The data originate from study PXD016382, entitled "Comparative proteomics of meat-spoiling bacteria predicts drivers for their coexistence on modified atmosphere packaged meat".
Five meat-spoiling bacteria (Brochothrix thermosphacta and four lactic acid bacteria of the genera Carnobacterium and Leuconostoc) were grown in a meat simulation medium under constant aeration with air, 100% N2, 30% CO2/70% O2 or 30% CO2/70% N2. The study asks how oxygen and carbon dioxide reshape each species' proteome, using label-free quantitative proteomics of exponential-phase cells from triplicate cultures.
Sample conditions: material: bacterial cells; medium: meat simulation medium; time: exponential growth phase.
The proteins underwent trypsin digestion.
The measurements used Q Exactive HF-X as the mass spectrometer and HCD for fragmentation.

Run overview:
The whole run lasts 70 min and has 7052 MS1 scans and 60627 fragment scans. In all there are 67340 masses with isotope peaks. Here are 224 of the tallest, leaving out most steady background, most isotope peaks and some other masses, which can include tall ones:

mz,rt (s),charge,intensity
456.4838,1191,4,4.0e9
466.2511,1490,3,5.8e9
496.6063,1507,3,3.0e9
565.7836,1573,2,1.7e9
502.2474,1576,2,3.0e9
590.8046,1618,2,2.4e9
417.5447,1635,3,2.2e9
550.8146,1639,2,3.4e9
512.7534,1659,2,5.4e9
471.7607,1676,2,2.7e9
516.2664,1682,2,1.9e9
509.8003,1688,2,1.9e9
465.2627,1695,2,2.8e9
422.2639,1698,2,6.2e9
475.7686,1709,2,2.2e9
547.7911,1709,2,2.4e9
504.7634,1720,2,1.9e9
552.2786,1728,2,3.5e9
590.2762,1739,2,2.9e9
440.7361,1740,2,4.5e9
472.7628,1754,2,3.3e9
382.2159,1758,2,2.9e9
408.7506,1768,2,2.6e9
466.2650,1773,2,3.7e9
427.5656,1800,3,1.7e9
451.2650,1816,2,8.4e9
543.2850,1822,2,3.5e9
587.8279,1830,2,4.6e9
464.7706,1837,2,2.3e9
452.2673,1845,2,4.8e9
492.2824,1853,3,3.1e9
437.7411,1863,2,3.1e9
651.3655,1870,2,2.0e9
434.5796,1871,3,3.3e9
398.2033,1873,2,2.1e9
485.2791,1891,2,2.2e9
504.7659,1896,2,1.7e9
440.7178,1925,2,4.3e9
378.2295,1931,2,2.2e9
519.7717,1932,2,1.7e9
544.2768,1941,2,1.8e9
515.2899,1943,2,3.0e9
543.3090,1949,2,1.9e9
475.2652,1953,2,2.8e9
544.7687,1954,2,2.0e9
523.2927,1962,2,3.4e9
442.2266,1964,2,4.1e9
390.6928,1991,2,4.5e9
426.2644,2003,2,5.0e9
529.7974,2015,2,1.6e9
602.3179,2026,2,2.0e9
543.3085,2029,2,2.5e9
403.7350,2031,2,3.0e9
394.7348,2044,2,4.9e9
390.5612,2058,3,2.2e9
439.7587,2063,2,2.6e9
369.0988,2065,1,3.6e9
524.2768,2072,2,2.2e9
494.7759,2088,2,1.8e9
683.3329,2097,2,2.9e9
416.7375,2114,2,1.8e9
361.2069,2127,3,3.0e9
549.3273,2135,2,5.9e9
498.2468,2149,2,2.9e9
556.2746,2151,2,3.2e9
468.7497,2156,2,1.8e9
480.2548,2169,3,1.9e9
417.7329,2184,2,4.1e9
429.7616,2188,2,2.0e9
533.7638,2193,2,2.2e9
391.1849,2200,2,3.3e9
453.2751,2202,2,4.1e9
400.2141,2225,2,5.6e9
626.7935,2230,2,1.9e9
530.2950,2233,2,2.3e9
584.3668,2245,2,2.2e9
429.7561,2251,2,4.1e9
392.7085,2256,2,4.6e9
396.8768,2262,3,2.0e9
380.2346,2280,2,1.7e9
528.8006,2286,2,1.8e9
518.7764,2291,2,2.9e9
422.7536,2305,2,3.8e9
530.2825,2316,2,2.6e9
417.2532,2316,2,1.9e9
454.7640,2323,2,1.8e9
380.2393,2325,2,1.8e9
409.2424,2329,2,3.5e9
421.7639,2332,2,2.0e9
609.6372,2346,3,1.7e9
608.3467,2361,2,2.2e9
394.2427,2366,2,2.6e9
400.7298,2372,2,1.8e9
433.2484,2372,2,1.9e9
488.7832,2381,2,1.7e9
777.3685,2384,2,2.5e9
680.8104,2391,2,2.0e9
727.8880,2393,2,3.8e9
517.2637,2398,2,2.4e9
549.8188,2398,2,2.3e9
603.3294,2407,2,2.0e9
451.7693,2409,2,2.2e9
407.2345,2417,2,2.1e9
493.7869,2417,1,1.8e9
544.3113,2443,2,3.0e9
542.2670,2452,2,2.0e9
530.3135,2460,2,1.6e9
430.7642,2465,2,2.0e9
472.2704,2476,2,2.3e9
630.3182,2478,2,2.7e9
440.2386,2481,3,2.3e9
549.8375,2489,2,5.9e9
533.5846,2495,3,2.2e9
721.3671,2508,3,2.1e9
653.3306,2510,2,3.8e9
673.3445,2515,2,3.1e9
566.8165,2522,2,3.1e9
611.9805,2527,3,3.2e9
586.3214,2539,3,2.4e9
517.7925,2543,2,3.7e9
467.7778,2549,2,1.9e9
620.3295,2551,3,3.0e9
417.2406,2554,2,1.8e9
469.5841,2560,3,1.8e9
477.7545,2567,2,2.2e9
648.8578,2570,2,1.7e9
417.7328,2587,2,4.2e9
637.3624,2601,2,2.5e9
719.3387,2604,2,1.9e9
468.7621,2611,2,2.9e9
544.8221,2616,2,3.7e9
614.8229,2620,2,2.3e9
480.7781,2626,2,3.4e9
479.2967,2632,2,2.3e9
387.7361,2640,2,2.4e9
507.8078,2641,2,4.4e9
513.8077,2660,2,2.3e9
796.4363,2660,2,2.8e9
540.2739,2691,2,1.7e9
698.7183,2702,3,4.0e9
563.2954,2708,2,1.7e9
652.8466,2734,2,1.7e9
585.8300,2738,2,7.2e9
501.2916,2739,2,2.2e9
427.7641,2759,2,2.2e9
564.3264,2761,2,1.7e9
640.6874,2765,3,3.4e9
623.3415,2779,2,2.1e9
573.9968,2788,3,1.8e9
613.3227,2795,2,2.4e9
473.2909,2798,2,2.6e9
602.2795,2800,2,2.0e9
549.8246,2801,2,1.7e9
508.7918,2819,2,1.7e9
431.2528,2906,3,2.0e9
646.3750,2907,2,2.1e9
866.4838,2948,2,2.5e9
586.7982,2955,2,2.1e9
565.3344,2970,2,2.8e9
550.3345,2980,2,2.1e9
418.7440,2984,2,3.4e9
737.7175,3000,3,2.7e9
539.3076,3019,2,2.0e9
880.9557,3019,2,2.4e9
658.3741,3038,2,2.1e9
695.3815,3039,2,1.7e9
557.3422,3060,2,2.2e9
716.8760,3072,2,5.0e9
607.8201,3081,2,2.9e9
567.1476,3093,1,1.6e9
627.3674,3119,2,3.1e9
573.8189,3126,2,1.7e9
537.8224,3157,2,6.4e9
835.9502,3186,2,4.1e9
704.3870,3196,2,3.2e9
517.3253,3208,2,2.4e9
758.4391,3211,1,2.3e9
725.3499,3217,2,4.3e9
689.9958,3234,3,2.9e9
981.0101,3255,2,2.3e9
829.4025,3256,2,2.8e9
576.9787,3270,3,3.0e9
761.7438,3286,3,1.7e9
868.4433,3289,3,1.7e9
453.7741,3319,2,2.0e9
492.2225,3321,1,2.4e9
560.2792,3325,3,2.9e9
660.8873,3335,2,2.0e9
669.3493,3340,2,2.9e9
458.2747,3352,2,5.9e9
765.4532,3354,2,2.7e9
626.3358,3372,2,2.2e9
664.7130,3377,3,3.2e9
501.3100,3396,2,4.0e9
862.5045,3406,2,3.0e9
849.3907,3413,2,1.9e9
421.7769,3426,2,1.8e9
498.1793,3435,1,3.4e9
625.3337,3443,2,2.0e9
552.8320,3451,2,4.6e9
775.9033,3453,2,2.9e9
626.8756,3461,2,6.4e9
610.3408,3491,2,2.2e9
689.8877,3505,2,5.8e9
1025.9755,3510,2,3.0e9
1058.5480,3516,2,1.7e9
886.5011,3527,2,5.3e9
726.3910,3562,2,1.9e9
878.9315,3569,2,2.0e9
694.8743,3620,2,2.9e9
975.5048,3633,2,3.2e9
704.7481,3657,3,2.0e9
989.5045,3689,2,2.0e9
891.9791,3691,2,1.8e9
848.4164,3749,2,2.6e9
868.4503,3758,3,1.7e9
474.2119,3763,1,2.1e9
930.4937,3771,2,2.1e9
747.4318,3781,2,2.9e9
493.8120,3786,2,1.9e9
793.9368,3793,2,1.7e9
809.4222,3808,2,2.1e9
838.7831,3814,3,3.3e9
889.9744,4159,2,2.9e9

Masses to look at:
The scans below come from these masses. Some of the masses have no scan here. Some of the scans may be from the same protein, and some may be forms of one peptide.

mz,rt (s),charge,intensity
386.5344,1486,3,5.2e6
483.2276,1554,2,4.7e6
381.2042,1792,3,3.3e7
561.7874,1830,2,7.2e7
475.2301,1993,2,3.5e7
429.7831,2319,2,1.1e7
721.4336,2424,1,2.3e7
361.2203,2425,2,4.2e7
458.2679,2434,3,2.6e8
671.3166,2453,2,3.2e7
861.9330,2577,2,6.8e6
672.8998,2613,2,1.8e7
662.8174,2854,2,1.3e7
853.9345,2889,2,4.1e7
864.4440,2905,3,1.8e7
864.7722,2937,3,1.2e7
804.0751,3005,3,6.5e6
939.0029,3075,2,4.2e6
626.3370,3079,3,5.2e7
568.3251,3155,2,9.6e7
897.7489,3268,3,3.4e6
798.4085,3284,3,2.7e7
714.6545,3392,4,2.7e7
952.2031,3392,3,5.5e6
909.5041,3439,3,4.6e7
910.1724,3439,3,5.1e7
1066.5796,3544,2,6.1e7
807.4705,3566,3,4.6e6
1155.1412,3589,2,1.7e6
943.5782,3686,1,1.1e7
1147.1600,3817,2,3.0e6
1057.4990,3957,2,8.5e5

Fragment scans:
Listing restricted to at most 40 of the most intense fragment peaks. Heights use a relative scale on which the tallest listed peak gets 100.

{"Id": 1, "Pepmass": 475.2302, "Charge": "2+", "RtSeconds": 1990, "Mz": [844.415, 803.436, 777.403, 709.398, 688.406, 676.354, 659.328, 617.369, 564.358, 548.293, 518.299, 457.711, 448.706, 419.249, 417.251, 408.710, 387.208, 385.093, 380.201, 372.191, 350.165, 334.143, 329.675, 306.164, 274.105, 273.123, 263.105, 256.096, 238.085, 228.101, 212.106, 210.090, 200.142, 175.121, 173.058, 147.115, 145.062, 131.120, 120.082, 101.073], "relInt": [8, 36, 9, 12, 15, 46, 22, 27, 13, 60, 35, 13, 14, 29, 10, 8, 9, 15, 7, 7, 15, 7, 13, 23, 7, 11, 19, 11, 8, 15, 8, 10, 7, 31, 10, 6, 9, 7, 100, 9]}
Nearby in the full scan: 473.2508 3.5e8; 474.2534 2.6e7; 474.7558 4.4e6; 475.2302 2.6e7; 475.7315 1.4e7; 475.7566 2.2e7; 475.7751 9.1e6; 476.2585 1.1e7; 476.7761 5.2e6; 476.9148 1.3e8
Sequence: DGTQELMR
Posterior probability: 0.99
From: GTPase Obg (obgE, A0ABS7V2V3)
Peaks accounted for: 175.121 = y1 | 306.164 = y2 | 419.249 = y3 | 548.293 = y4 | 676.354 = y5 | 777.403 = y6 | 173.058 = b2 | 274.105 = b3 | 659.328 = y5-NH3 | 329.675 = y5-H2O++ | 380.201 = y6-H2O++ | 408.710 = y7-H2O++ | 256.096 = b3-H2O | 145.062 = a2 | 101.073 = Imm-Q
Likely interfering peptide: FNAVTGNVK, 2+, precursor 475.27. Ions: 147.115 = y1 | 417.251 = y4 | 518.299 = y5 | 617.369 = y6 | 688.406 = y7

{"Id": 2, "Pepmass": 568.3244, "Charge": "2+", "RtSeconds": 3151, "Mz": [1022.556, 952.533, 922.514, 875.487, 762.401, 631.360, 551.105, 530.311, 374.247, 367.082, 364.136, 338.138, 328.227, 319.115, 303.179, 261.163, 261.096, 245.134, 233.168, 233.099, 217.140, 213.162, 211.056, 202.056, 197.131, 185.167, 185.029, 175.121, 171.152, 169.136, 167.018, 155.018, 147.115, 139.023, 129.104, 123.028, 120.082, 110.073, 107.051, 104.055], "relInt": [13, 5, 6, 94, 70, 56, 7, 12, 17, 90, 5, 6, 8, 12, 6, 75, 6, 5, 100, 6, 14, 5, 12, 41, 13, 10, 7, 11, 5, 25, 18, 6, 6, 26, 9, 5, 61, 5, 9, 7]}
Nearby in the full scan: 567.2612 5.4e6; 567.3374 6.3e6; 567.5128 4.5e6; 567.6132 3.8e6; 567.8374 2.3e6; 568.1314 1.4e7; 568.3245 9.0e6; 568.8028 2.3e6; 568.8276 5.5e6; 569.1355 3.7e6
Sequence: LFLMTNIQR
Posterior probability: 0.99
From: GTPase Obg (obgE, A0ABS7V2V3)
Peaks accounted for: 175.121 = y1 | 303.179 = y2 | 530.311 = y4 | 631.360 = y5 | 762.401 = y6 | 875.487 = y7 | 1022.556 = y8 | 261.163 = b2 | 374.247 = b3 | 233.168 = a2 | 217.140 = int. LM-CO | 233.099 = int. MT | 245.134 = int. LM | 104.055 = Imm-M | 120.082 = Imm-F

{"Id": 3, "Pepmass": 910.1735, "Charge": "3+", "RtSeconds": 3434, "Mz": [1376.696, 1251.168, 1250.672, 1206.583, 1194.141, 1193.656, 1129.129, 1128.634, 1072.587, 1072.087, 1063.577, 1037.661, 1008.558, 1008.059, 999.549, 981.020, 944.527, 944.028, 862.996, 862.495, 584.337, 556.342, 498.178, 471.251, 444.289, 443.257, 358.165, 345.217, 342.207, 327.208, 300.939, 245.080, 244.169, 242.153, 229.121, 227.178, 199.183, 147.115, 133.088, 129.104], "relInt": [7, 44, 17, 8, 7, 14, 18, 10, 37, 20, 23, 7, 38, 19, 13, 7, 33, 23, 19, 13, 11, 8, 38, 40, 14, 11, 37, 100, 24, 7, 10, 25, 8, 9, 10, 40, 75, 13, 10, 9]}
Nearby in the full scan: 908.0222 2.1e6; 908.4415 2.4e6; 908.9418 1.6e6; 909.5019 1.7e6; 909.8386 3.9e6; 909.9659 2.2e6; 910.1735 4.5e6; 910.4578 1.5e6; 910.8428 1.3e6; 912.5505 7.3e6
Sequence: ILDELQQYDETILDRPQIVVPTK at M+2
Posterior probability: 0.95
From: GTPase Obg (obgE, A0ABS7V2V3)
Peaks accounted for: 147.115 = y1 | 345.217 = y3 | 444.289 = y4 | 1037.661 = y9 | 862.495 = y15++ | 944.028 = y16++ | 1008.059 = y17++ | 1072.087 = y18++ | 1128.634 = y19++ | 1250.672 = y21++ | 227.178 = b2 | 342.207 = b3 | 471.251 = b4 | 584.337 = b5 | 129.104 = y1-H2O | 327.208 = y3-H2O | 999.549 = y17-NH3++ | 1063.577 = y18-NH3++ | 199.183 = a2 | 443.257 = a4 | 556.342 = a5 | 229.121 = int. LD | 242.153 = int. LQ | 245.080 = int. DE | 358.165 = int. LDE | 862.996 = y15++ isotope | 944.527 = y16++ isotope | 1008.558 = y17++ isotope | 1072.587 = y18++ isotope | 1129.129 = y19++ isotope | 1251.168 = y21++ isotope

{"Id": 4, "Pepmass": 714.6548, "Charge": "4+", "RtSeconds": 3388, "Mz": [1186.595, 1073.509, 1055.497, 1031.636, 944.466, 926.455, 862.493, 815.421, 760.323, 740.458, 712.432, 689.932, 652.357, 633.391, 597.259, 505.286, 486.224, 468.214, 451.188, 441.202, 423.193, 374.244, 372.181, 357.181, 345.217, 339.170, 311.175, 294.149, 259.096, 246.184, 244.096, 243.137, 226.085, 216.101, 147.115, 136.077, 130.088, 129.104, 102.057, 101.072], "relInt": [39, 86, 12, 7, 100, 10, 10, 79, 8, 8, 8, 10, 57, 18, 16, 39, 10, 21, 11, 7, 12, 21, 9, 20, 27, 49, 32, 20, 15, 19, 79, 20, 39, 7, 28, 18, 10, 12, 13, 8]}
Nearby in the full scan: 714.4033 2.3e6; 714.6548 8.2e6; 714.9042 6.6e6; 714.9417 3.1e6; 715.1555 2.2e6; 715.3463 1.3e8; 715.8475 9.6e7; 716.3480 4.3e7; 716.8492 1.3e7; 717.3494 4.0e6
Sequence: KILDELQQYDETILDRPQIVVPTK at M+1
Posterior probability: 0.90
From: GTPase Obg (obgE, A0ABS7V2V3)
Peaks accounted for: 147.115 = y1 | 345.217 = y3 | 633.391 = y11++ | 689.932 = y12++ | 740.458 = y13++ | 862.493 = y15++ | 712.432 = b6 | 129.104 = y1-H2O | 130.088 = y1-NH3 | 101.072 = Imm-Q | 102.057 = Imm-E | 136.077 = Imm-Y

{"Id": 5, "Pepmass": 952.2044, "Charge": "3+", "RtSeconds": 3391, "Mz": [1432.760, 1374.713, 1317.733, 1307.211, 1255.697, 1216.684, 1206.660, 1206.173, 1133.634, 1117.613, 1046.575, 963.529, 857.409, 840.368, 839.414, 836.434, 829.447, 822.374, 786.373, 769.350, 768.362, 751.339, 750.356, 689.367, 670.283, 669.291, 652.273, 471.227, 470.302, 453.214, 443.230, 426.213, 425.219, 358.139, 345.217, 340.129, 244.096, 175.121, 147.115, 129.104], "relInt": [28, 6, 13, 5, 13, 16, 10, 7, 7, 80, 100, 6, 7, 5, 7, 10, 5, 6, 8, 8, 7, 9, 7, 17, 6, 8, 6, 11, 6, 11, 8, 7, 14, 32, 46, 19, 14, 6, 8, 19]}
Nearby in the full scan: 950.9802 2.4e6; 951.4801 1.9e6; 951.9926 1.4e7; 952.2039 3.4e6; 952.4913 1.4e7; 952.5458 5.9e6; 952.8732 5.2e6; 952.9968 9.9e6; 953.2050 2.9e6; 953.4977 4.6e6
Sequence: KILDELQQYDETILDRPQIVVPTK
Posterior probability: 0.60
From: GTPase Obg (obgE, A0ABS7V2V3), if the peptide is right
Peaks accounted for: 147.115 = y1 | 345.217 = y3 | 1307.211 = y22++ | 470.302 = b4 | 1206.173 = b20++ | 1255.697 = b21++ | 129.104 = y1-H2O
Likely interfering peptide: ENNIDTVAPLFGGEASLR, 2+, precursor 951.99. Ions: 175.121 = y1 | 244.096 = b2 | 358.139 = b3 | 471.227 = b4 | 689.367 = y7 | 786.373 = b7 | 836.434 = y8 | 857.409 = b8 | 1046.575 = y10 | 1117.613 = y11 | 1216.684 = y12 | 1317.733 = y13 | 1432.760 = y14

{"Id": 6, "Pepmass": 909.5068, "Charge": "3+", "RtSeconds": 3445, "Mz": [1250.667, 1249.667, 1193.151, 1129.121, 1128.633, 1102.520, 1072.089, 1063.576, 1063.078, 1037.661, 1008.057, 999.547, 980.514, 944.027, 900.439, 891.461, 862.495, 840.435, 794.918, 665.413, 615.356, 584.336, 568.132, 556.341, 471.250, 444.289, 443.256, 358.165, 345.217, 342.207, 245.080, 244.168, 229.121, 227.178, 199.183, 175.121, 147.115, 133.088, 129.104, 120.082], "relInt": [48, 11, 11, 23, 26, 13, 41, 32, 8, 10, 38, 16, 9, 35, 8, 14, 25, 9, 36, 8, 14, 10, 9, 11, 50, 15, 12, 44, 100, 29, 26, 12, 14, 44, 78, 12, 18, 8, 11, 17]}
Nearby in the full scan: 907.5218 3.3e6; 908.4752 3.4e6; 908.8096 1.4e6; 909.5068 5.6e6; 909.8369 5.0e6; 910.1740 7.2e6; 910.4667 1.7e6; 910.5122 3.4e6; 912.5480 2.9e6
Sequence: ILDELQQYDETILDRPQIVVPTK
Posterior probability: 0.99
From: GTPase Obg (obgE, A0ABS7V2V3)
Peaks accounted for: 147.115 = y1 | 345.217 = y3 | 444.289 = y4 | 1037.661 = y9 | 862.495 = y15++ | 944.027 = y16++ | 1008.057 = y17++ | 1072.089 = y18++ | 1128.633 = y19++ | 1193.151 = y20++ | 1250.667 = y21++ | 227.178 = b2 | 342.207 = b3 | 471.250 = b4 | 584.336 = b5 | 129.104 = y1-H2O | 999.547 = y17-NH3++ | 1063.078 = y18-H2O++ | 1063.576 = y18-NH3++ | 199.183 = a2 | 443.256 = a4 | 556.341 = a5 | 229.121 = int. LD | 245.080 = int. DE | 358.165 = int. LDE

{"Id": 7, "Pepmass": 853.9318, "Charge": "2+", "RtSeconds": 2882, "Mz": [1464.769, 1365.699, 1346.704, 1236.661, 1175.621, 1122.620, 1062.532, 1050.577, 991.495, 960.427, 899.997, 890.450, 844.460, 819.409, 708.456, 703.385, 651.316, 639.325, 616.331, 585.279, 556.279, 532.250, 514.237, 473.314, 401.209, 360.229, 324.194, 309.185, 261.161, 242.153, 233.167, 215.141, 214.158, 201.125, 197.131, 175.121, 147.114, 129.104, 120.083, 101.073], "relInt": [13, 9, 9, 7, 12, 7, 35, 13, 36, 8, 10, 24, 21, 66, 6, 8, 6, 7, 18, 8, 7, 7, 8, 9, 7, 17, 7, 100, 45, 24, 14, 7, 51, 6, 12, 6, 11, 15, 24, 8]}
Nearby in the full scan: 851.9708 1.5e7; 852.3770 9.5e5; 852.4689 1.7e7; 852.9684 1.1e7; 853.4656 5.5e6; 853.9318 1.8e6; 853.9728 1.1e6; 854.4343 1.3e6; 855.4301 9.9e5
Sequence: LTADMLATAPAPESYR
Posterior probability: 0.99
From: GTPase Obg (obgE, A0ABS7V2V3)
Peaks accounted for: 175.121 = y1 | 651.316 = y5 | 819.409 = y7 | 890.450 = y8 | 991.495 = y9 | 1062.532 = y10 | 1175.621 = y11 | 215.141 = b2 | 401.209 = b4 | 532.250 = b5 | 197.131 = b2-H2O | 514.237 = b5-H2O

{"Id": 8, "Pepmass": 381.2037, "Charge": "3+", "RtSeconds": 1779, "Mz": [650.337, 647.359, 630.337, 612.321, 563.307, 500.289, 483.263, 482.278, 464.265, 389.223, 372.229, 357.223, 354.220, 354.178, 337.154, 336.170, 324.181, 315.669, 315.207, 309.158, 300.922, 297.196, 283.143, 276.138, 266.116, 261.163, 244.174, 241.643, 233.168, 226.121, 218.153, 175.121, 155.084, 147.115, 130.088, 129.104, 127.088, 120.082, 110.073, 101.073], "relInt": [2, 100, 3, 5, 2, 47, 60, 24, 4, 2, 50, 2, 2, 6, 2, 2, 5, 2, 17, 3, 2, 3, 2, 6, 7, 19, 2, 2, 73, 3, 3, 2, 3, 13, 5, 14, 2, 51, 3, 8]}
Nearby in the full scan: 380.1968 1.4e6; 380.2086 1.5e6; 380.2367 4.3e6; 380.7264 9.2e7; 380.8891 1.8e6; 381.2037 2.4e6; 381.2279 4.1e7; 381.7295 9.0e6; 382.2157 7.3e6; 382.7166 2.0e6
Sequence: HMGVDDALRK
Posterior probability: 0.60
From: GTPase Obg (obgE, A0ABS7V2V3), if the peptide is right
Peaks accounted for: 147.115 = y1 | 244.174 = y4++ | 130.088 = y1-NH3 | 110.073 = Imm-H

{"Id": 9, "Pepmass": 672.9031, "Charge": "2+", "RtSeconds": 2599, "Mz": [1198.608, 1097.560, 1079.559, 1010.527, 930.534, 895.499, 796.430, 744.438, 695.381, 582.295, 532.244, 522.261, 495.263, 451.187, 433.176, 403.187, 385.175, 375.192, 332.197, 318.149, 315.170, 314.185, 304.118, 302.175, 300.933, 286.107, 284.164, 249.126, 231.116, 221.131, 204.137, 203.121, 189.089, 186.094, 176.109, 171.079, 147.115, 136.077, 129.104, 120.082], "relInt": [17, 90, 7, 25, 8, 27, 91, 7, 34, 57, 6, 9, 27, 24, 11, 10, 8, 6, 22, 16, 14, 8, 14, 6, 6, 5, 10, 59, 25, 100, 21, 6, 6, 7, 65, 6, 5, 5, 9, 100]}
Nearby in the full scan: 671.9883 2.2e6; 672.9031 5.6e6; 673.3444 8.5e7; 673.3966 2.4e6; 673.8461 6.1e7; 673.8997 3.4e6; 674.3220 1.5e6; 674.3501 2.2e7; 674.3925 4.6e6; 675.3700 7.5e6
Sequence: STLLSVVSN[+0.9840]AKPK
Posterior probability: 0.30
From: GTPase Obg (obgE, A0ABS7V2V3), if the peptide is right
Peaks accounted for: 147.115 = y1 | 744.438 = y7 | 930.534 = y9 | 189.089 = b2 | 302.175 = b3 | 129.104 = y1-H2O | 171.079 = b2-H2O | 284.164 = b3-H2O

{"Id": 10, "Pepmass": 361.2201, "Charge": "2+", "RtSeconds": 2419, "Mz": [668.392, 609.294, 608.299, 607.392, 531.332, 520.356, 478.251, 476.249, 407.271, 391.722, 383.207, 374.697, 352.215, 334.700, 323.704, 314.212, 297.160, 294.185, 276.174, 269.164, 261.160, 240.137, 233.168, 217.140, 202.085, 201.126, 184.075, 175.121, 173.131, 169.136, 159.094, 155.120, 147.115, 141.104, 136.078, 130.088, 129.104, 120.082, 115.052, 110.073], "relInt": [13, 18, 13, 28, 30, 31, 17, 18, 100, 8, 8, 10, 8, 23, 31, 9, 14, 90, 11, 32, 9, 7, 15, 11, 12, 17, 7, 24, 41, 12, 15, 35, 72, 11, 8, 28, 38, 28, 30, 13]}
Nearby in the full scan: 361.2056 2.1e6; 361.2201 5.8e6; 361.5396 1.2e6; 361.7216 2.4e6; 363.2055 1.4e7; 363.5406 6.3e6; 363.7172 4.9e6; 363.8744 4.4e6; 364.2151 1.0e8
Sequence: GGSIIFK
Posterior probability: 0.99
From: GTPase Obg (obgE, A0ABS7V2V3)
Peaks accounted for: 147.115 = y1 | 294.185 = y2 | 407.271 = y3 | 520.356 = y4 | 607.392 = y5 | 115.052 = b2 | 202.085 = b3 | 129.104 = y1-H2O | 130.088 = y1-NH3 | 276.174 = y2-H2O | 323.704 = y6-H2O++ | 184.075 = b3-H2O | 297.160 = b4-H2O | 352.215 = precursor-H2O++ | 173.131 = int. SI-CO | 201.126 = int. SI | 314.212 = int. SII | 120.082 = Imm-F

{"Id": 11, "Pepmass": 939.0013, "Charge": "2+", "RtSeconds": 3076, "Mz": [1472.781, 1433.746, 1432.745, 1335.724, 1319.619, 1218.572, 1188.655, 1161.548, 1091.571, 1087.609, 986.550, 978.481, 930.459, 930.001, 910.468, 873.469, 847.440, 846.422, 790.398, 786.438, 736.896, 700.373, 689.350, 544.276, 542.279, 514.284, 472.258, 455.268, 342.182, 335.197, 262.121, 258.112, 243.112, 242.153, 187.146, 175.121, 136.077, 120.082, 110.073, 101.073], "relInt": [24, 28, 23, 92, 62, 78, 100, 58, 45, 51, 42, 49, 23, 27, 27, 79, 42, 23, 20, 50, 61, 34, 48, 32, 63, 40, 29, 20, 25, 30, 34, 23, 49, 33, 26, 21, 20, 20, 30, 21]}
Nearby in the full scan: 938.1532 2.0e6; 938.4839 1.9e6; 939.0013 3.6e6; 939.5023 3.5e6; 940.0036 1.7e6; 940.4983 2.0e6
Sequence: VAAYHFTTLSPNIGMVR
Posterior probability: 0.99
From: GTPase Obg (obgE, A0ABS7V2V3)
Peaks accounted for: 175.121 = y1 | 786.438 = y7 | 873.469 = y8 | 986.550 = y9 | 1087.609 = y10 | 1188.655 = y11 | 1335.724 = y12 | 736.896 = y13++ | 242.153 = b3 | 542.279 = b5 | 689.350 = b6 | 790.398 = b7 | 1091.571 = b10 | 1472.781 = b14 | 514.284 = a5 | 930.001 = precursor-H2O++ | 110.073 = Imm-H | 120.082 = Imm-F | 136.077 = Imm-Y

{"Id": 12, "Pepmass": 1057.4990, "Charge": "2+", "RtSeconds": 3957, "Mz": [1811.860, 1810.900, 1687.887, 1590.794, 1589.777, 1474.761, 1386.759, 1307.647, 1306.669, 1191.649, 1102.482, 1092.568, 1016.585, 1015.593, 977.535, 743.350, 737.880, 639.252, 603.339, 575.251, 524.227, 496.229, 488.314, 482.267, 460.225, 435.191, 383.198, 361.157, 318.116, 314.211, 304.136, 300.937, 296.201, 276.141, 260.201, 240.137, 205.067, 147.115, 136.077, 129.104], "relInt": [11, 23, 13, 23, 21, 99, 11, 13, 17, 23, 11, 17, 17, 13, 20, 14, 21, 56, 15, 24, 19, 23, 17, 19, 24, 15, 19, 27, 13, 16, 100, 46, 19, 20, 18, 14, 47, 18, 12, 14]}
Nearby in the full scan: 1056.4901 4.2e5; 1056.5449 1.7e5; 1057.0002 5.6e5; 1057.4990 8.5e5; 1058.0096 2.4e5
Sequence: unknown

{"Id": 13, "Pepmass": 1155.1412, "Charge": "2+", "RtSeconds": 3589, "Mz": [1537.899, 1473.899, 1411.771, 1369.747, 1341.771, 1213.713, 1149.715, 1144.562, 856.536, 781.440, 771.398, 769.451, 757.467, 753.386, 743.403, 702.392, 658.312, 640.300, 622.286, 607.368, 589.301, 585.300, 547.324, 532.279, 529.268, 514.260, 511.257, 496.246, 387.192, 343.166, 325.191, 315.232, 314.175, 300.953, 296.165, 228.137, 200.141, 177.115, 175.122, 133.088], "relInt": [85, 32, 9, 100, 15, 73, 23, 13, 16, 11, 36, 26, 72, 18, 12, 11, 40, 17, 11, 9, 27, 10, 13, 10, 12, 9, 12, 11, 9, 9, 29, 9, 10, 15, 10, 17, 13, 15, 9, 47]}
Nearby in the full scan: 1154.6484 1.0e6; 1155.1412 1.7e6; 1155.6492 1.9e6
Sequence: EIAAESGLPVQPM[+15.9949]IVPISALTR at M+1
Posterior probability: 0.90
From: GTPase Obg (obgE, A0ABS7V2V3)
Peaks accounted for: 175.122 = y1 | 547.324 = y5 | 757.467 = y7 | 856.536 = y8 | 1213.713 = y11 | 1341.771 = y12 | 1537.899 = y14 | 769.451 = y14++ | 314.175 = b3 | 514.260 = b5 | 658.312 = b7 | 771.398 = b8 | 1149.715 = y11-CH4SO | 1473.899 = y14-CH4SO | 296.165 = b3-H2O | 496.246 = b5-H2O | 640.300 = b7-H2O | 753.386 = b8-H2O | 743.403 = a8 | 200.141 = int. VQ-CO | 228.137 = int. VQ | 325.191 = int. PVQ | 387.192 = int. ESGL

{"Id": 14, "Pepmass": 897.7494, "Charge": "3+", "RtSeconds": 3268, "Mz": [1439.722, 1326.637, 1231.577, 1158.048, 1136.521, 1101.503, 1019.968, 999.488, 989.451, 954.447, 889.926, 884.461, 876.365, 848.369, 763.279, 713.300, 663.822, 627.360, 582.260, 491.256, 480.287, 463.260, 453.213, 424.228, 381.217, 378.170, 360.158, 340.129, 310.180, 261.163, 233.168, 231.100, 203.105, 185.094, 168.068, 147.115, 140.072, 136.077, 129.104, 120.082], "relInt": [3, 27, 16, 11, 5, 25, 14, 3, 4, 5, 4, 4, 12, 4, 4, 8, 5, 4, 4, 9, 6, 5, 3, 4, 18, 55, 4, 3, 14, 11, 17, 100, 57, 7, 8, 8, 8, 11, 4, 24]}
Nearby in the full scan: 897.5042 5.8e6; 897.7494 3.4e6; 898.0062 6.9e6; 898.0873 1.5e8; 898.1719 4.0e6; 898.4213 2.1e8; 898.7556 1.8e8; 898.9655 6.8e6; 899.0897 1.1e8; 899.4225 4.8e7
Sequence: TEFLYM[+15.9949]DSPDFPSEEDQFIAYK at M+3
Posterior probability: 0.90
From: Phosphoenolpyruvate-protein phosphotransferase (ptsP, A0A5F0N0H4, Carnobacterium divergens)
Peaks accounted for: 147.115 = y1 | 310.180 = y2 | 381.217 = y3 | 884.461 = y7 | 1326.637 = y11 | 663.822 = y11++ | 231.100 = b2 | 378.170 = b3 | 491.256 = b4 | 129.104 = y1-H2O | 360.158 = b3-H2O | 203.105 = a2 | 463.260 = a4 | 185.094 = int. SP | 233.168 = int. FL-CO | 261.163 = int. FL | 424.228 = int. FLY | 120.082 = Imm-F | 136.077 = Imm-Y

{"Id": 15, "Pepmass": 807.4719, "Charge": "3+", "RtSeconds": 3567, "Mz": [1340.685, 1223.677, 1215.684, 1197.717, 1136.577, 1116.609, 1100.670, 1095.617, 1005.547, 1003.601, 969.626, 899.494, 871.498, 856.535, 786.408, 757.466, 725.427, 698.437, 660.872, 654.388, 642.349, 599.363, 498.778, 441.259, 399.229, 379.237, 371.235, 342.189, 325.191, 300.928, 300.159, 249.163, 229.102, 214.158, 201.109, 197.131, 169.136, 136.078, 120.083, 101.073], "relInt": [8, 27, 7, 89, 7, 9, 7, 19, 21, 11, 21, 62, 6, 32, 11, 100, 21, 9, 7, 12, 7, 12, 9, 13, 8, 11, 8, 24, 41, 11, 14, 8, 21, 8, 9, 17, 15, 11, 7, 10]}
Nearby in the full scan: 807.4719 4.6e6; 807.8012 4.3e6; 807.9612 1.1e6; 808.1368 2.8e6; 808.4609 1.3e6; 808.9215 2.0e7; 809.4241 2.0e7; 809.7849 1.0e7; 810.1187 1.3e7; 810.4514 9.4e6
Sequence: KEIAAESGLPVQPMIVPISALTR
Posterior probability: 0.99
From: GTPase Obg (obgE, A0ABS7V2V3)
Peaks accounted for: 757.466 = y7 | 379.237 = y7++ | 856.535 = y8 | 969.626 = y9 | 1100.670 = y10 | 1197.717 = y11 | 599.363 = y11++ | 371.235 = b3 | 642.349 = b6 | 786.408 = b8 | 899.494 = b9 | 498.778 = b10++ | 1095.617 = b11 | 1223.677 = b12 | 660.872 = b13++ | 654.388 = y12-H2O++ | 871.498 = a9 | 169.136 = int. PV-CO | 197.131 = int. PV | 201.109 = int. PM-CO | 229.102 = int. PM | 325.191 = int. PVQ | 342.189 = int. PMI | 441.259 = int. PMIV | 101.073 = Imm-Q

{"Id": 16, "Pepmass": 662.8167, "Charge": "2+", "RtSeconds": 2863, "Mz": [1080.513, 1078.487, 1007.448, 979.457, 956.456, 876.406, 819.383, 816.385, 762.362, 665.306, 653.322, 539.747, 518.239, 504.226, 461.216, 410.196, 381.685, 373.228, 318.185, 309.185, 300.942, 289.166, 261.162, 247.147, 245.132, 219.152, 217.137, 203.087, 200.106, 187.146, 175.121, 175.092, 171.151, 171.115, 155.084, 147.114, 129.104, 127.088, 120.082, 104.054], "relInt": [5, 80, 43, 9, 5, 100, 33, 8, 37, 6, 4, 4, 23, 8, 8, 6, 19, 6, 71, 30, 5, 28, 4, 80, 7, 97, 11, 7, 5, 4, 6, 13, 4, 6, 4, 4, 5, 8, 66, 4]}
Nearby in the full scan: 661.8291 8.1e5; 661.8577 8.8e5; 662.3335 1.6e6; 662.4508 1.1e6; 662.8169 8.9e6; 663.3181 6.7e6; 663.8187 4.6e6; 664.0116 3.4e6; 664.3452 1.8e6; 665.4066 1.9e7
Sequence: FVAMGGPFGGDGGR
Posterior probability: 0.99
From: GTPase Obg (obgE, A0ABS7V2V3)
Peaks accounted for: 175.121 = y1 | 289.166 = y3 | 461.216 = y5 | 518.239 = y6 | 665.306 = y7 | 762.362 = y8 | 381.685 = y8++ | 819.383 = y9 | 410.196 = y9++ | 876.406 = y10 | 1007.448 = y11 | 504.226 = y11++ | 1078.487 = y12 | 539.747 = y12++ | 247.147 = b2 | 318.185 = b3 | 219.152 = a2 | 127.088 = int. GP-CO | 155.084 = int. GP | 171.115 = int. VA | 175.092 = int. AM-CO | 203.087 = int. AM | 217.137 = int. PF-CO | 245.132 = int. PF | 104.054 = Imm-M | 120.082 = Imm-F

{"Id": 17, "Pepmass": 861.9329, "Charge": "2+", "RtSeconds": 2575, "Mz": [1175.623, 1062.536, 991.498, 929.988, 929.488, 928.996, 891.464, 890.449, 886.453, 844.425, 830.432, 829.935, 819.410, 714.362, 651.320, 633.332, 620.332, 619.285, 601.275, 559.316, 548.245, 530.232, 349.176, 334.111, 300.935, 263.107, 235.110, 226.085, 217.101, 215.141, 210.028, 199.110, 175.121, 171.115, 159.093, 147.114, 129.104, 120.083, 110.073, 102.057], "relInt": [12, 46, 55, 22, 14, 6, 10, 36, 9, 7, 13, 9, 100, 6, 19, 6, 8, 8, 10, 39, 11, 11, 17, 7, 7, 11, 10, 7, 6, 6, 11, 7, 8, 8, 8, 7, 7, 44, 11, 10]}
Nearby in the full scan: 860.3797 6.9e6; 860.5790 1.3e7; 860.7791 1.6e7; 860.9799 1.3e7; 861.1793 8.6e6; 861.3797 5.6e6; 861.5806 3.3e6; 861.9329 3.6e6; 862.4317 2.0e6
Against scan 7, this peptide measures about 16.00 Da heavier. The peaks in common include that scan's b2, y1, y5, y7, y8, y9, y10 and y11. Moved by the same mass: that scan's b5 to 548.245.
Sequence: LTADM[+15.9949]LATAPAPESYR
Posterior probability: 0.99
From: GTPase Obg (obgE, A0ABS7V2V3)
Peaks accounted for: 175.121 = y1 | 651.320 = y5 | 819.410 = y7 | 890.449 = y8 | 991.498 = y9 | 1062.536 = y10 | 1175.623 = y11 | 215.141 = b2 | 548.245 = b5 | 530.232 = b5-H2O | 714.362 = b7-H2O | 886.453 = b9-H2O | 829.935 = precursor-CH4SO++ | 334.111 = int. ADM[+15.9949] | 102.057 = Imm-E | 830.432 = precursor-CH4SO++ isotope

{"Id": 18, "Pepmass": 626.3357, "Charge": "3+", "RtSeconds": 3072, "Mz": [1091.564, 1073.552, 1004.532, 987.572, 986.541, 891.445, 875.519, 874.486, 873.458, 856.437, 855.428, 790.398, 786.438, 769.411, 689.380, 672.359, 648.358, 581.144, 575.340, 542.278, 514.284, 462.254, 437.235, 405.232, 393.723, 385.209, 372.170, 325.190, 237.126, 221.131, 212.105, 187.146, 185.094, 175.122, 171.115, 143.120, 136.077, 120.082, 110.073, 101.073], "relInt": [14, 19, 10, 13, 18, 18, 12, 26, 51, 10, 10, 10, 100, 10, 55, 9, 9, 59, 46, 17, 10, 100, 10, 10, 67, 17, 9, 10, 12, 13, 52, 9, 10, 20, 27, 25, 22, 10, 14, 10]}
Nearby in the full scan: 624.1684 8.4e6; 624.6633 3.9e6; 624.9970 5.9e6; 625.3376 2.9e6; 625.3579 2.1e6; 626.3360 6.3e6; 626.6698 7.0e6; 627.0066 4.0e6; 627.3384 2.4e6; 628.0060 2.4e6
Same neutral mass as scan 11, at another charge and at about the same time. The peaks in common include scan 11's b5, b7, b10, y1 and y7.
Sequence: VAAYHFTTLSPNIGMVR
Posterior probability: 0.99
From: GTPase Obg (obgE, A0ABS7V2V3)
Peaks accounted for: 175.122 = y1 | 405.232 = y3 | 462.254 = y4 | 575.340 = y5 | 689.380 = y6 | 786.438 = y7 | 393.723 = y7++ | 437.235 = y8++ | 171.115 = b2 | 542.278 = b5 | 790.398 = b7 | 891.445 = b8 | 1004.532 = b9 | 1091.564 = b10 | 672.359 = y6-NH3 | 769.411 = y7-NH3 | 385.209 = y7-NH3++ | 856.437 = y8-NH3 | 1073.552 = b10-H2O | 143.120 = a2 | 514.284 = a5 | 185.094 = int. SP | 212.105 = int. PN | 325.190 = int. PNI | 372.170 = int. AYH | 110.073 = Imm-H | 120.082 = Imm-F | 136.077 = Imm-Y

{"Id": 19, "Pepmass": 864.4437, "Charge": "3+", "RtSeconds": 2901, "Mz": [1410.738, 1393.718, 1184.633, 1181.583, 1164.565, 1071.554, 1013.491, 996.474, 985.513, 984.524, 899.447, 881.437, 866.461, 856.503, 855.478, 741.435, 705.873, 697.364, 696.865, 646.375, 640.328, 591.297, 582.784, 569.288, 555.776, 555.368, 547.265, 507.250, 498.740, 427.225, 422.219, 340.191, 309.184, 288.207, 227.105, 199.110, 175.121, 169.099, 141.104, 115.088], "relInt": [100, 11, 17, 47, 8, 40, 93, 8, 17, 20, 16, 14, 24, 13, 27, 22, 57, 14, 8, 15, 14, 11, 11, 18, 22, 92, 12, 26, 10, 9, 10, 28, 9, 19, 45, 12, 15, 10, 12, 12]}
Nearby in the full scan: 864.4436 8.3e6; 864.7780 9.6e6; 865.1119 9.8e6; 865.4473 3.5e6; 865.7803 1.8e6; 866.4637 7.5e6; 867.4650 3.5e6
Sequence: GNIHFATSANPAPELSENGEPGIIR
Posterior probability: 0.99
From: GTPase Obg (obgE, A0ABS7V2V3)
Peaks accounted for: 175.121 = y1 | 288.207 = y2 | 555.368 = y5 | 741.435 = y7 | 855.478 = y8 | 984.524 = y9 | 1071.554 = y10 | 1184.633 = y11 | 1410.738 = y13 | 705.873 = y13++ | 422.219 = b4 | 569.288 = b5 | 640.328 = b6 | 899.447 = b9 | 1013.491 = b10 | 507.250 = b10++ | 555.776 = b11++ | 1181.583 = b12 | 591.297 = b12++ | 1393.718 = y13-NH3 | 696.865 = y13-H2O++ | 697.364 = y13-NH3++ | 881.437 = b9-H2O | 996.474 = b10-NH3 | 498.740 = b10-NH3++ | 547.265 = b11-NH3++ | 1164.565 = b12-NH3 | 582.784 = b12-NH3++ | 141.104 = int. PA-CO | 169.099 = int. PA | 199.110 = int. PE-CO | 227.105 = int. PE | 340.191 = int. PEL | 427.225 = int. PELS

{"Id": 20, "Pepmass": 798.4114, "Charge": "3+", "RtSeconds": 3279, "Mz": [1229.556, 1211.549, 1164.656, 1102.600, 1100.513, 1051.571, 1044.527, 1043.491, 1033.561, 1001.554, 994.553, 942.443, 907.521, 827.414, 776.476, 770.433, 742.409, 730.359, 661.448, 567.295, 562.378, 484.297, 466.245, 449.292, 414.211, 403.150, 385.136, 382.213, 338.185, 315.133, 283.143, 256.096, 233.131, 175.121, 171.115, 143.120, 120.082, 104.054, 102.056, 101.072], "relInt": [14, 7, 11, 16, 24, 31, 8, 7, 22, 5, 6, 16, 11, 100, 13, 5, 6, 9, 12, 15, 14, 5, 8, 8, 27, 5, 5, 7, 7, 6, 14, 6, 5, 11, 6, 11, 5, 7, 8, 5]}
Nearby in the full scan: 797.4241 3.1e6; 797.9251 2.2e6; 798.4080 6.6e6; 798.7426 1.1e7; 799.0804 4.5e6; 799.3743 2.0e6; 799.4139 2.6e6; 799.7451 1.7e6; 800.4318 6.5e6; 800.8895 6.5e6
Sequence: VVLHLVDMSGIEGTDPYTQYR
Posterior probability: 0.99
From: GTPase Obg (obgE, A0ABS7V2V3)
Peaks accounted for: 175.121 = y1 | 338.185 = y2 | 466.245 = y3 | 567.295 = y4 | 730.359 = y5 | 827.414 = y6 | 414.211 = y6++ | 942.443 = y7 | 1043.491 = y8 | 1100.513 = y9 | 1229.556 = y10 | 449.292 = b4 | 562.378 = b5 | 661.448 = b6 | 776.476 = b7 | 907.521 = b8 | 994.553 = b9 | 1051.571 = b10 | 1164.656 = b11 | 1211.549 = y10-H2O | 1033.561 = b10-H2O | 143.120 = int. GI-CO | 171.115 = int. GI | 403.150 = int. EGTD | 101.072 = Imm-Q | 102.056 = Imm-E | 104.054 = Imm-M

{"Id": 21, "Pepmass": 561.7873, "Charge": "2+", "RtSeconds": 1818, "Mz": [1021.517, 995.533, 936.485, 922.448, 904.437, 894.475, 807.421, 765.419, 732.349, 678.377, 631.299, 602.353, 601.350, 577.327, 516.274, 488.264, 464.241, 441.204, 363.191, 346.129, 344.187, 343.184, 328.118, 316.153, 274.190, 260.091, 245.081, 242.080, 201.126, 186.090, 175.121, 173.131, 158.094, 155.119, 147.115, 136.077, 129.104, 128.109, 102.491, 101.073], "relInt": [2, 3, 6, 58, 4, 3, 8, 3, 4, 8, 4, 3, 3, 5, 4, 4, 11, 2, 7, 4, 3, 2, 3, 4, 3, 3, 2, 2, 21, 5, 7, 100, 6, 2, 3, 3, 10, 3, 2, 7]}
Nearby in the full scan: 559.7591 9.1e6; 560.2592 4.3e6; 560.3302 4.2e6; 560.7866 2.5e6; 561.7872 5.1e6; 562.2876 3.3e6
Sequence: TVDETITSEK
Posterior probability: 0.99
From: GTPase Obg (obgE, A0ABS7V2V3)
Peaks accounted for: 147.115 = y1 | 363.191 = y3 | 464.241 = y4 | 577.327 = y5 | 678.377 = y6 | 807.421 = y7 | 922.448 = y8 | 1021.517 = y9 | 201.126 = b2 | 316.153 = b3 | 129.104 = y1-H2O | 904.437 = y8-H2O | 173.131 = a2 | 245.081 = int. DE | 328.118 = int. DET-H2O | 344.187 = int. ETI | 346.129 = int. DET

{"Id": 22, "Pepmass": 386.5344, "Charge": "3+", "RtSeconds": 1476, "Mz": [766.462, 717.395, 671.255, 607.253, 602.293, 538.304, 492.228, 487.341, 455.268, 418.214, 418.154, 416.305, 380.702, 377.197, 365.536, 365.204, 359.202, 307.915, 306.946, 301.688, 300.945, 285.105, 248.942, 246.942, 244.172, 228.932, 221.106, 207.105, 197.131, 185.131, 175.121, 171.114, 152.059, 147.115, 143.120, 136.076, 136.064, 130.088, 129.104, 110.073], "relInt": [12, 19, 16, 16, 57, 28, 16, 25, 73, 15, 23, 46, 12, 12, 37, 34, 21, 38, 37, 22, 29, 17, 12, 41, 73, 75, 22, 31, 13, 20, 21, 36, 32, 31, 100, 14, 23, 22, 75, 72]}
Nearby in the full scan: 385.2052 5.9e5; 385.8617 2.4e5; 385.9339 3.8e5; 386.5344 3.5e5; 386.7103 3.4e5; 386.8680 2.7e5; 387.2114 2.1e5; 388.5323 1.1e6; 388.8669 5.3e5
Sequence: HM[+15.9949]GVDDALRK
Posterior probability: 0.99
From: GTPase Obg (obgE, A0ABS7V2V3)
Peaks accounted for: 147.115 = y1 | 416.305 = y3 | 487.341 = y4 | 244.172 = y4++ | 301.688 = y5++ | 717.395 = y6 | 359.202 = y6++ | 285.105 = b2 | 671.255 = b6 | 129.104 = y1-H2O | 130.088 = y1-NH3 | 221.106 = b2-CH4SO | 377.197 = b4-CH4SO | 492.228 = b5-CH4SO | 607.253 = b6-CH4SO | 365.204 = precursor-CH4SO+++ | 110.073 = Imm-H | 365.536 = precursor-CH4SO+++ isotope

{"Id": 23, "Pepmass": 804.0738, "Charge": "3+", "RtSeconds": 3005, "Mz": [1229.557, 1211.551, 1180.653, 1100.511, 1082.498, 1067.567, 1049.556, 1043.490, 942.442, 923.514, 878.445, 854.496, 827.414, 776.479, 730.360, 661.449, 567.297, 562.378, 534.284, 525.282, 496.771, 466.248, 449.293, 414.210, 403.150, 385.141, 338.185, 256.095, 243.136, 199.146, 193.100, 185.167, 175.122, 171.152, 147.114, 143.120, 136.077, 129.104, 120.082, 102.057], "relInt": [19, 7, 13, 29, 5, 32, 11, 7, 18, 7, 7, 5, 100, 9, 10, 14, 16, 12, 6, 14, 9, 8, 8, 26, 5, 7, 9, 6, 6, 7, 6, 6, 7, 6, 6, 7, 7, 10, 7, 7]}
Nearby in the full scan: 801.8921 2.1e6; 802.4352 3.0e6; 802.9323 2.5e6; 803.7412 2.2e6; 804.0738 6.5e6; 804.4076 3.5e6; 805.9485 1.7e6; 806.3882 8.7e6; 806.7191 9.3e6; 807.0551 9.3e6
Sequence: VVLHLVDM[+15.9949]SGIEGTDPYTQYR at M+1
Posterior probability: 0.99
From: GTPase Obg (obgE, A0ABS7V2V3)
Peaks accounted for: 175.122 = y1 | 338.185 = y2 | 466.248 = y3 | 567.297 = y4 | 730.360 = y5 | 827.414 = y6 | 414.210 = y6++ | 942.442 = y7 | 1043.490 = y8 | 1100.511 = y9 | 1229.557 = y10 | 199.146 = b2 | 449.293 = b4 | 562.378 = b5 | 661.449 = b6 | 776.479 = b7 | 923.514 = b8 | 1067.567 = b10 | 534.284 = b10++ | 1180.653 = b11 | 1082.498 = y9-H2O | 1211.551 = y10-H2O | 496.771 = b9-H2O++ | 1049.556 = b10-H2O | 525.282 = b10-H2O++ | 171.152 = a2 | 243.136 = int. IE | 403.150 = int. EGTD | 102.057 = Imm-E | 136.077 = Imm-Y

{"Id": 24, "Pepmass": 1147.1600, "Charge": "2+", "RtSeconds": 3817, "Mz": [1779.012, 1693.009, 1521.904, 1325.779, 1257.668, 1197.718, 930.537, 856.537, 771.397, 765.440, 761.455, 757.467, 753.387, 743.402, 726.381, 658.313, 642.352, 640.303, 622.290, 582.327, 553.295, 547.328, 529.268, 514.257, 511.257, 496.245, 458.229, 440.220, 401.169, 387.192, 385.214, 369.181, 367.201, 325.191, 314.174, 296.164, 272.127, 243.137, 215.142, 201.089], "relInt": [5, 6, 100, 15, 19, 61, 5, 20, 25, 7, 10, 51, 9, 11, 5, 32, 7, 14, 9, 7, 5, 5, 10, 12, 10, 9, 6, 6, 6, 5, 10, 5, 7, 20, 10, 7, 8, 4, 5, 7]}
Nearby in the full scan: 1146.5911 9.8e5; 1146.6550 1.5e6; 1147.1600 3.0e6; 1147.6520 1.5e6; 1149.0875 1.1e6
Sequence: EIAAESGLPVQPMIVPISALTR at M+1
Posterior probability: 0.90
From: GTPase Obg (obgE, A0ABS7V2V3)
Peaks accounted for: 547.328 = y5 | 757.467 = y7 | 856.537 = y8 | 1197.718 = y11 | 1325.779 = y12 | 1521.904 = y14 | 761.455 = y14++ | 243.137 = b2 | 314.174 = b3 | 385.214 = b4 | 514.257 = b5 | 658.313 = b7 | 771.397 = b8 | 296.164 = b3-H2O | 367.201 = b4-H2O | 496.245 = b5-H2O | 640.303 = b7-H2O | 753.387 = b8-H2O | 215.142 = a2 | 743.402 = a8 | 201.089 = int. AE | 272.127 = int. AAE | 325.191 = int. PVQ | 387.192 = int. ESGL

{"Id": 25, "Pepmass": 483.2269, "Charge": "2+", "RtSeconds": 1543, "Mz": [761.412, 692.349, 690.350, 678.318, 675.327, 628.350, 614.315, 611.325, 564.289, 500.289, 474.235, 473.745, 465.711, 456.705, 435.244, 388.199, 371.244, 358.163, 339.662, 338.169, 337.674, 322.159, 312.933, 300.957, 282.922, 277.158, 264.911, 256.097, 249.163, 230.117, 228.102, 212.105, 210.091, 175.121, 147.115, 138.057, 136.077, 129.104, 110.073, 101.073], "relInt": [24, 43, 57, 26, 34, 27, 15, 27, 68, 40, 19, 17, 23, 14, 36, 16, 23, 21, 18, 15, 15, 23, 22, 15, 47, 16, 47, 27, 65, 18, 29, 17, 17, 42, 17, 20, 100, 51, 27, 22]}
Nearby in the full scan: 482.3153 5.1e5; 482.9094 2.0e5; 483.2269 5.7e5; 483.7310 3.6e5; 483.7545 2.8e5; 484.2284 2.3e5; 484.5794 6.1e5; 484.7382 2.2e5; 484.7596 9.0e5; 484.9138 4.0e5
Compared with scan 1, the neutral mass is about 15.99 Da heavier. Recurring here: scan 1's y1. Shifted by that mass: scan 1's y2 to 322.159, y3 to 435.244, y4 to 564.289, y5 to 692.349.
Sequence: DGTQELM[+15.9949]R
Posterior probability: 0.99
From: GTPase Obg (obgE, A0ABS7V2V3)
Peaks accounted for: 175.121 = y1 | 322.159 = y2 | 435.244 = y3 | 564.289 = y4 | 692.349 = y5 | 371.244 = y3-CH4SO | 500.289 = y4-CH4SO | 628.350 = y5-CH4SO | 675.327 = y5-NH3 | 337.674 = y5-H2O++ | 388.199 = y6-H2O++ | 256.097 = b3-H2O | 101.073 = Imm-Q

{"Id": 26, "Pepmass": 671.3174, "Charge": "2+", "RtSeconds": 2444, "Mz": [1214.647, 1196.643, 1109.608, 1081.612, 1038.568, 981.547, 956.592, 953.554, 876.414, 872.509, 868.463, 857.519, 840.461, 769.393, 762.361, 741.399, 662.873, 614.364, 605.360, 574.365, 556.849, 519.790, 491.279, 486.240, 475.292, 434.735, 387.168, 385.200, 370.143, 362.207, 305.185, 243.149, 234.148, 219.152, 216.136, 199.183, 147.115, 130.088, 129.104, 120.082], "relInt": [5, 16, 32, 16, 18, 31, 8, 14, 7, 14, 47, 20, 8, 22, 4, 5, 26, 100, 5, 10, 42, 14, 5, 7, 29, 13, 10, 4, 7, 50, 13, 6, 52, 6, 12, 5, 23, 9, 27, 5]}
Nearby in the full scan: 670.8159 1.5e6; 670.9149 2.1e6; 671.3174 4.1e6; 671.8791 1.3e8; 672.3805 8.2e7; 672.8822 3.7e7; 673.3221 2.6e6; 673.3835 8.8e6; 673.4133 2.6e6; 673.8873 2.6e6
Sequence: FVAM[+15.9949]GGPFGGDGGR at M+1
Posterior probability: 0.60
From: GTPase Obg (obgE, A0ABS7V2V3), if the peptide is right
Peaks accounted for: 762.361 = y8 | 387.168 = y4-NH3 | 219.152 = a2 | 120.082 = Imm-F

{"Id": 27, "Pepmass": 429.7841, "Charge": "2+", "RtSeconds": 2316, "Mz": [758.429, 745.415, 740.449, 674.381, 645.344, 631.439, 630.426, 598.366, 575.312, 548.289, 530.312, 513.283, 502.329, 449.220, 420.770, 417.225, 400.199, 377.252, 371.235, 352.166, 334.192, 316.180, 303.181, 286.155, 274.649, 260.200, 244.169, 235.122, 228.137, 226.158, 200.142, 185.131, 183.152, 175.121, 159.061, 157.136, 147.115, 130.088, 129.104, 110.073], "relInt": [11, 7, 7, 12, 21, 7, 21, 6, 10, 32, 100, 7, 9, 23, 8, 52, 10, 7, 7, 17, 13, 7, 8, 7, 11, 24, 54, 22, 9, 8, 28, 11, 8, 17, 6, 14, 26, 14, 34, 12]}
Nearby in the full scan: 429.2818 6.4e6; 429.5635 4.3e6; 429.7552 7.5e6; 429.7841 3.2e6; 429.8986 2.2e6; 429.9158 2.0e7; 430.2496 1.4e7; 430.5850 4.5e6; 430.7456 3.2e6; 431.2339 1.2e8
Sequence: NLKLELK at M+1
Posterior probability: 0.95
From: GTPase Obg (obgE, A0ABS7V2V3)
Peaks accounted for: 147.115 = y1 | 260.200 = y2 | 502.329 = y4 | 630.426 = y5 | 228.137 = b2 | 598.366 = b5 | 129.104 = y1-H2O | 130.088 = y1-NH3 | 371.235 = y3-H2O | 226.158 = b4-H2O++ | 200.142 = a2 | 420.770 = precursor-NH3++

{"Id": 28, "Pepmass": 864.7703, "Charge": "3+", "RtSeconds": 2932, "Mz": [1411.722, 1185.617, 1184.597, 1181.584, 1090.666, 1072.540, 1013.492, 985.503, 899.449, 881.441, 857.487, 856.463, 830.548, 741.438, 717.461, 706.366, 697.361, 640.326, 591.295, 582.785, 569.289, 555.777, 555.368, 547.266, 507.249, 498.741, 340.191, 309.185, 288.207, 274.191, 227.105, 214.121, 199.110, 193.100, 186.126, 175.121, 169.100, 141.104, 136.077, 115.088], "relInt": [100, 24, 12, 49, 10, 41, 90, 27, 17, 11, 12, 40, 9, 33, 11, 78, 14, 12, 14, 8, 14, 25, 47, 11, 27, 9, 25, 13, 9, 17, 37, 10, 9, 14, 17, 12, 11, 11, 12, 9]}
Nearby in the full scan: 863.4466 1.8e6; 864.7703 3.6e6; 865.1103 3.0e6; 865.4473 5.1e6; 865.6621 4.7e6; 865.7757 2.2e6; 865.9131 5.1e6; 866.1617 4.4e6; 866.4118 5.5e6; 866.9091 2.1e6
Compared with scan 19, the neutral mass is about 0.98 Da heavier. The peaks in common include that scan's b10++, b11++, b12, b12++, y1, y2, y5 and y7. Moved by the same mass: that scan's y8 to 856.463, y9 to 985.503, y10 to 1072.540, y11 to 1185.617, y13 to 1411.722.
Sequence: GNIHFATSANPAPELSEN[+0.9840]GEPGIIR
Posterior probability: 0.99
From: GTPase Obg (obgE, A0ABS7V2V3)
Peaks accounted for: 175.121 = y1 | 288.207 = y2 | 555.368 = y5 | 741.438 = y7 | 856.463 = y8 | 985.503 = y9 | 1072.540 = y10 | 1185.617 = y11 | 1411.722 = y13 | 706.366 = y13++ | 569.289 = b5 | 640.326 = b6 | 899.449 = b9 | 1013.492 = b10 | 507.249 = b10++ | 555.777 = b11++ | 1181.584 = b12 | 591.295 = b12++ | 697.361 = y13-H2O++ | 881.441 = b9-H2O | 498.741 = b10-NH3++ | 547.266 = b11-NH3++ | 582.785 = b12-NH3++ | 141.104 = int. PA-CO | 169.100 = int. PA | 199.110 = int. PE-CO | 227.105 = int. PE | 340.191 = int. PEL

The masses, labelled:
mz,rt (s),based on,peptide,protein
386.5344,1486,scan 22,HM[+15.9949]GVDDALRK,obgE
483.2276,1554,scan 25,DGTQELM[+15.9949]R,obgE
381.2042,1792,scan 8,HMGVDDALRK (uncertain),"obgE, if the peptide is right"
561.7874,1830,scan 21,TVDETITSEK,obgE
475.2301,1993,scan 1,DGTQELMR,obgE
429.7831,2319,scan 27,NLKLELK at M+1,obgE
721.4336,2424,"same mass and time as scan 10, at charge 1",GGSIIFK,obgE
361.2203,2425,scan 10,GGSIIFK,obgE
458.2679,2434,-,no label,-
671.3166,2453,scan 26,FVAM[+15.9949]GGPFGGDGGR at M+1 (uncertain),"obgE, if the peptide is right"
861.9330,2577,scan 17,LTADM[+15.9949]LATAPAPESYR,obgE
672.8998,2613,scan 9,STLLSVVSN[+0.9840]AKPK (only a guess),"obgE, if the peptide is right"
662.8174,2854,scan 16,FVAMGGPFGGDGGR,obgE
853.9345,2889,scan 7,LTADMLATAPAPESYR,obgE
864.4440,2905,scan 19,GNIHFATSANPAPELSENGEPGIIR,obgE
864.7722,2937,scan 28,GNIHFATSANPAPELSEN[+0.9840]GEPGIIR,obgE
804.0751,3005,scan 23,VVLHLVDM[+15.9949]SGIEGTDPYTQYR at M+1,obgE
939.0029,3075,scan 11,VAAYHFTTLSPNIGMVR,obgE
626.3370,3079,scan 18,VAAYHFTTLSPNIGMVR,obgE
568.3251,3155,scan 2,LFLMTNIQR,obgE
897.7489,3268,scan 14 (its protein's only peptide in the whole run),TEFLYM[+15.9949]DSPDFPSEEDQFIAYK at M+3,ptsP (rests on one peptide)
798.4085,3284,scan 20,VVLHLVDMSGIEGTDPYTQYR,obgE
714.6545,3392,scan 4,KILDELQQYDETILDRPQIVVPTK at M+1,obgE
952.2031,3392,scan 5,KILDELQQYDETILDRPQIVVPTK (uncertain),"obgE, if the peptide is right"
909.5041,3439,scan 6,ILDELQQYDETILDRPQIVVPTK,obgE
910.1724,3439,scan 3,ILDELQQYDETILDRPQIVVPTK at M+2,obgE
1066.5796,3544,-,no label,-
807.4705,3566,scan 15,KEIAAESGLPVQPMIVPISALTR,obgE
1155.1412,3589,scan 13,EIAAESGLPVQPM[+15.9949]IVPISALTR at M+1,obgE
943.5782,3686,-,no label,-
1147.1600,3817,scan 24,EIAAESGLPVQPMIVPISALTR at M+1,obgE
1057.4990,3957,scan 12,no label,-

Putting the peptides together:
- Scans 1, 2, 3, 4, 6, 7, 10, 11, 13, 15, 16, 17, 18, 19, 20, 21, 22, 23, 24, 25, 27 and 28: 15 peptides of GTPase Obg (obgE, A0ABS7V2V3). These scans cover residues 28-48, 126-157, 186-202, 240-284, 299-355, 387-395 and 408-417 of its 439 residues. Scans 5, 8, 9 and 26 may belong here too.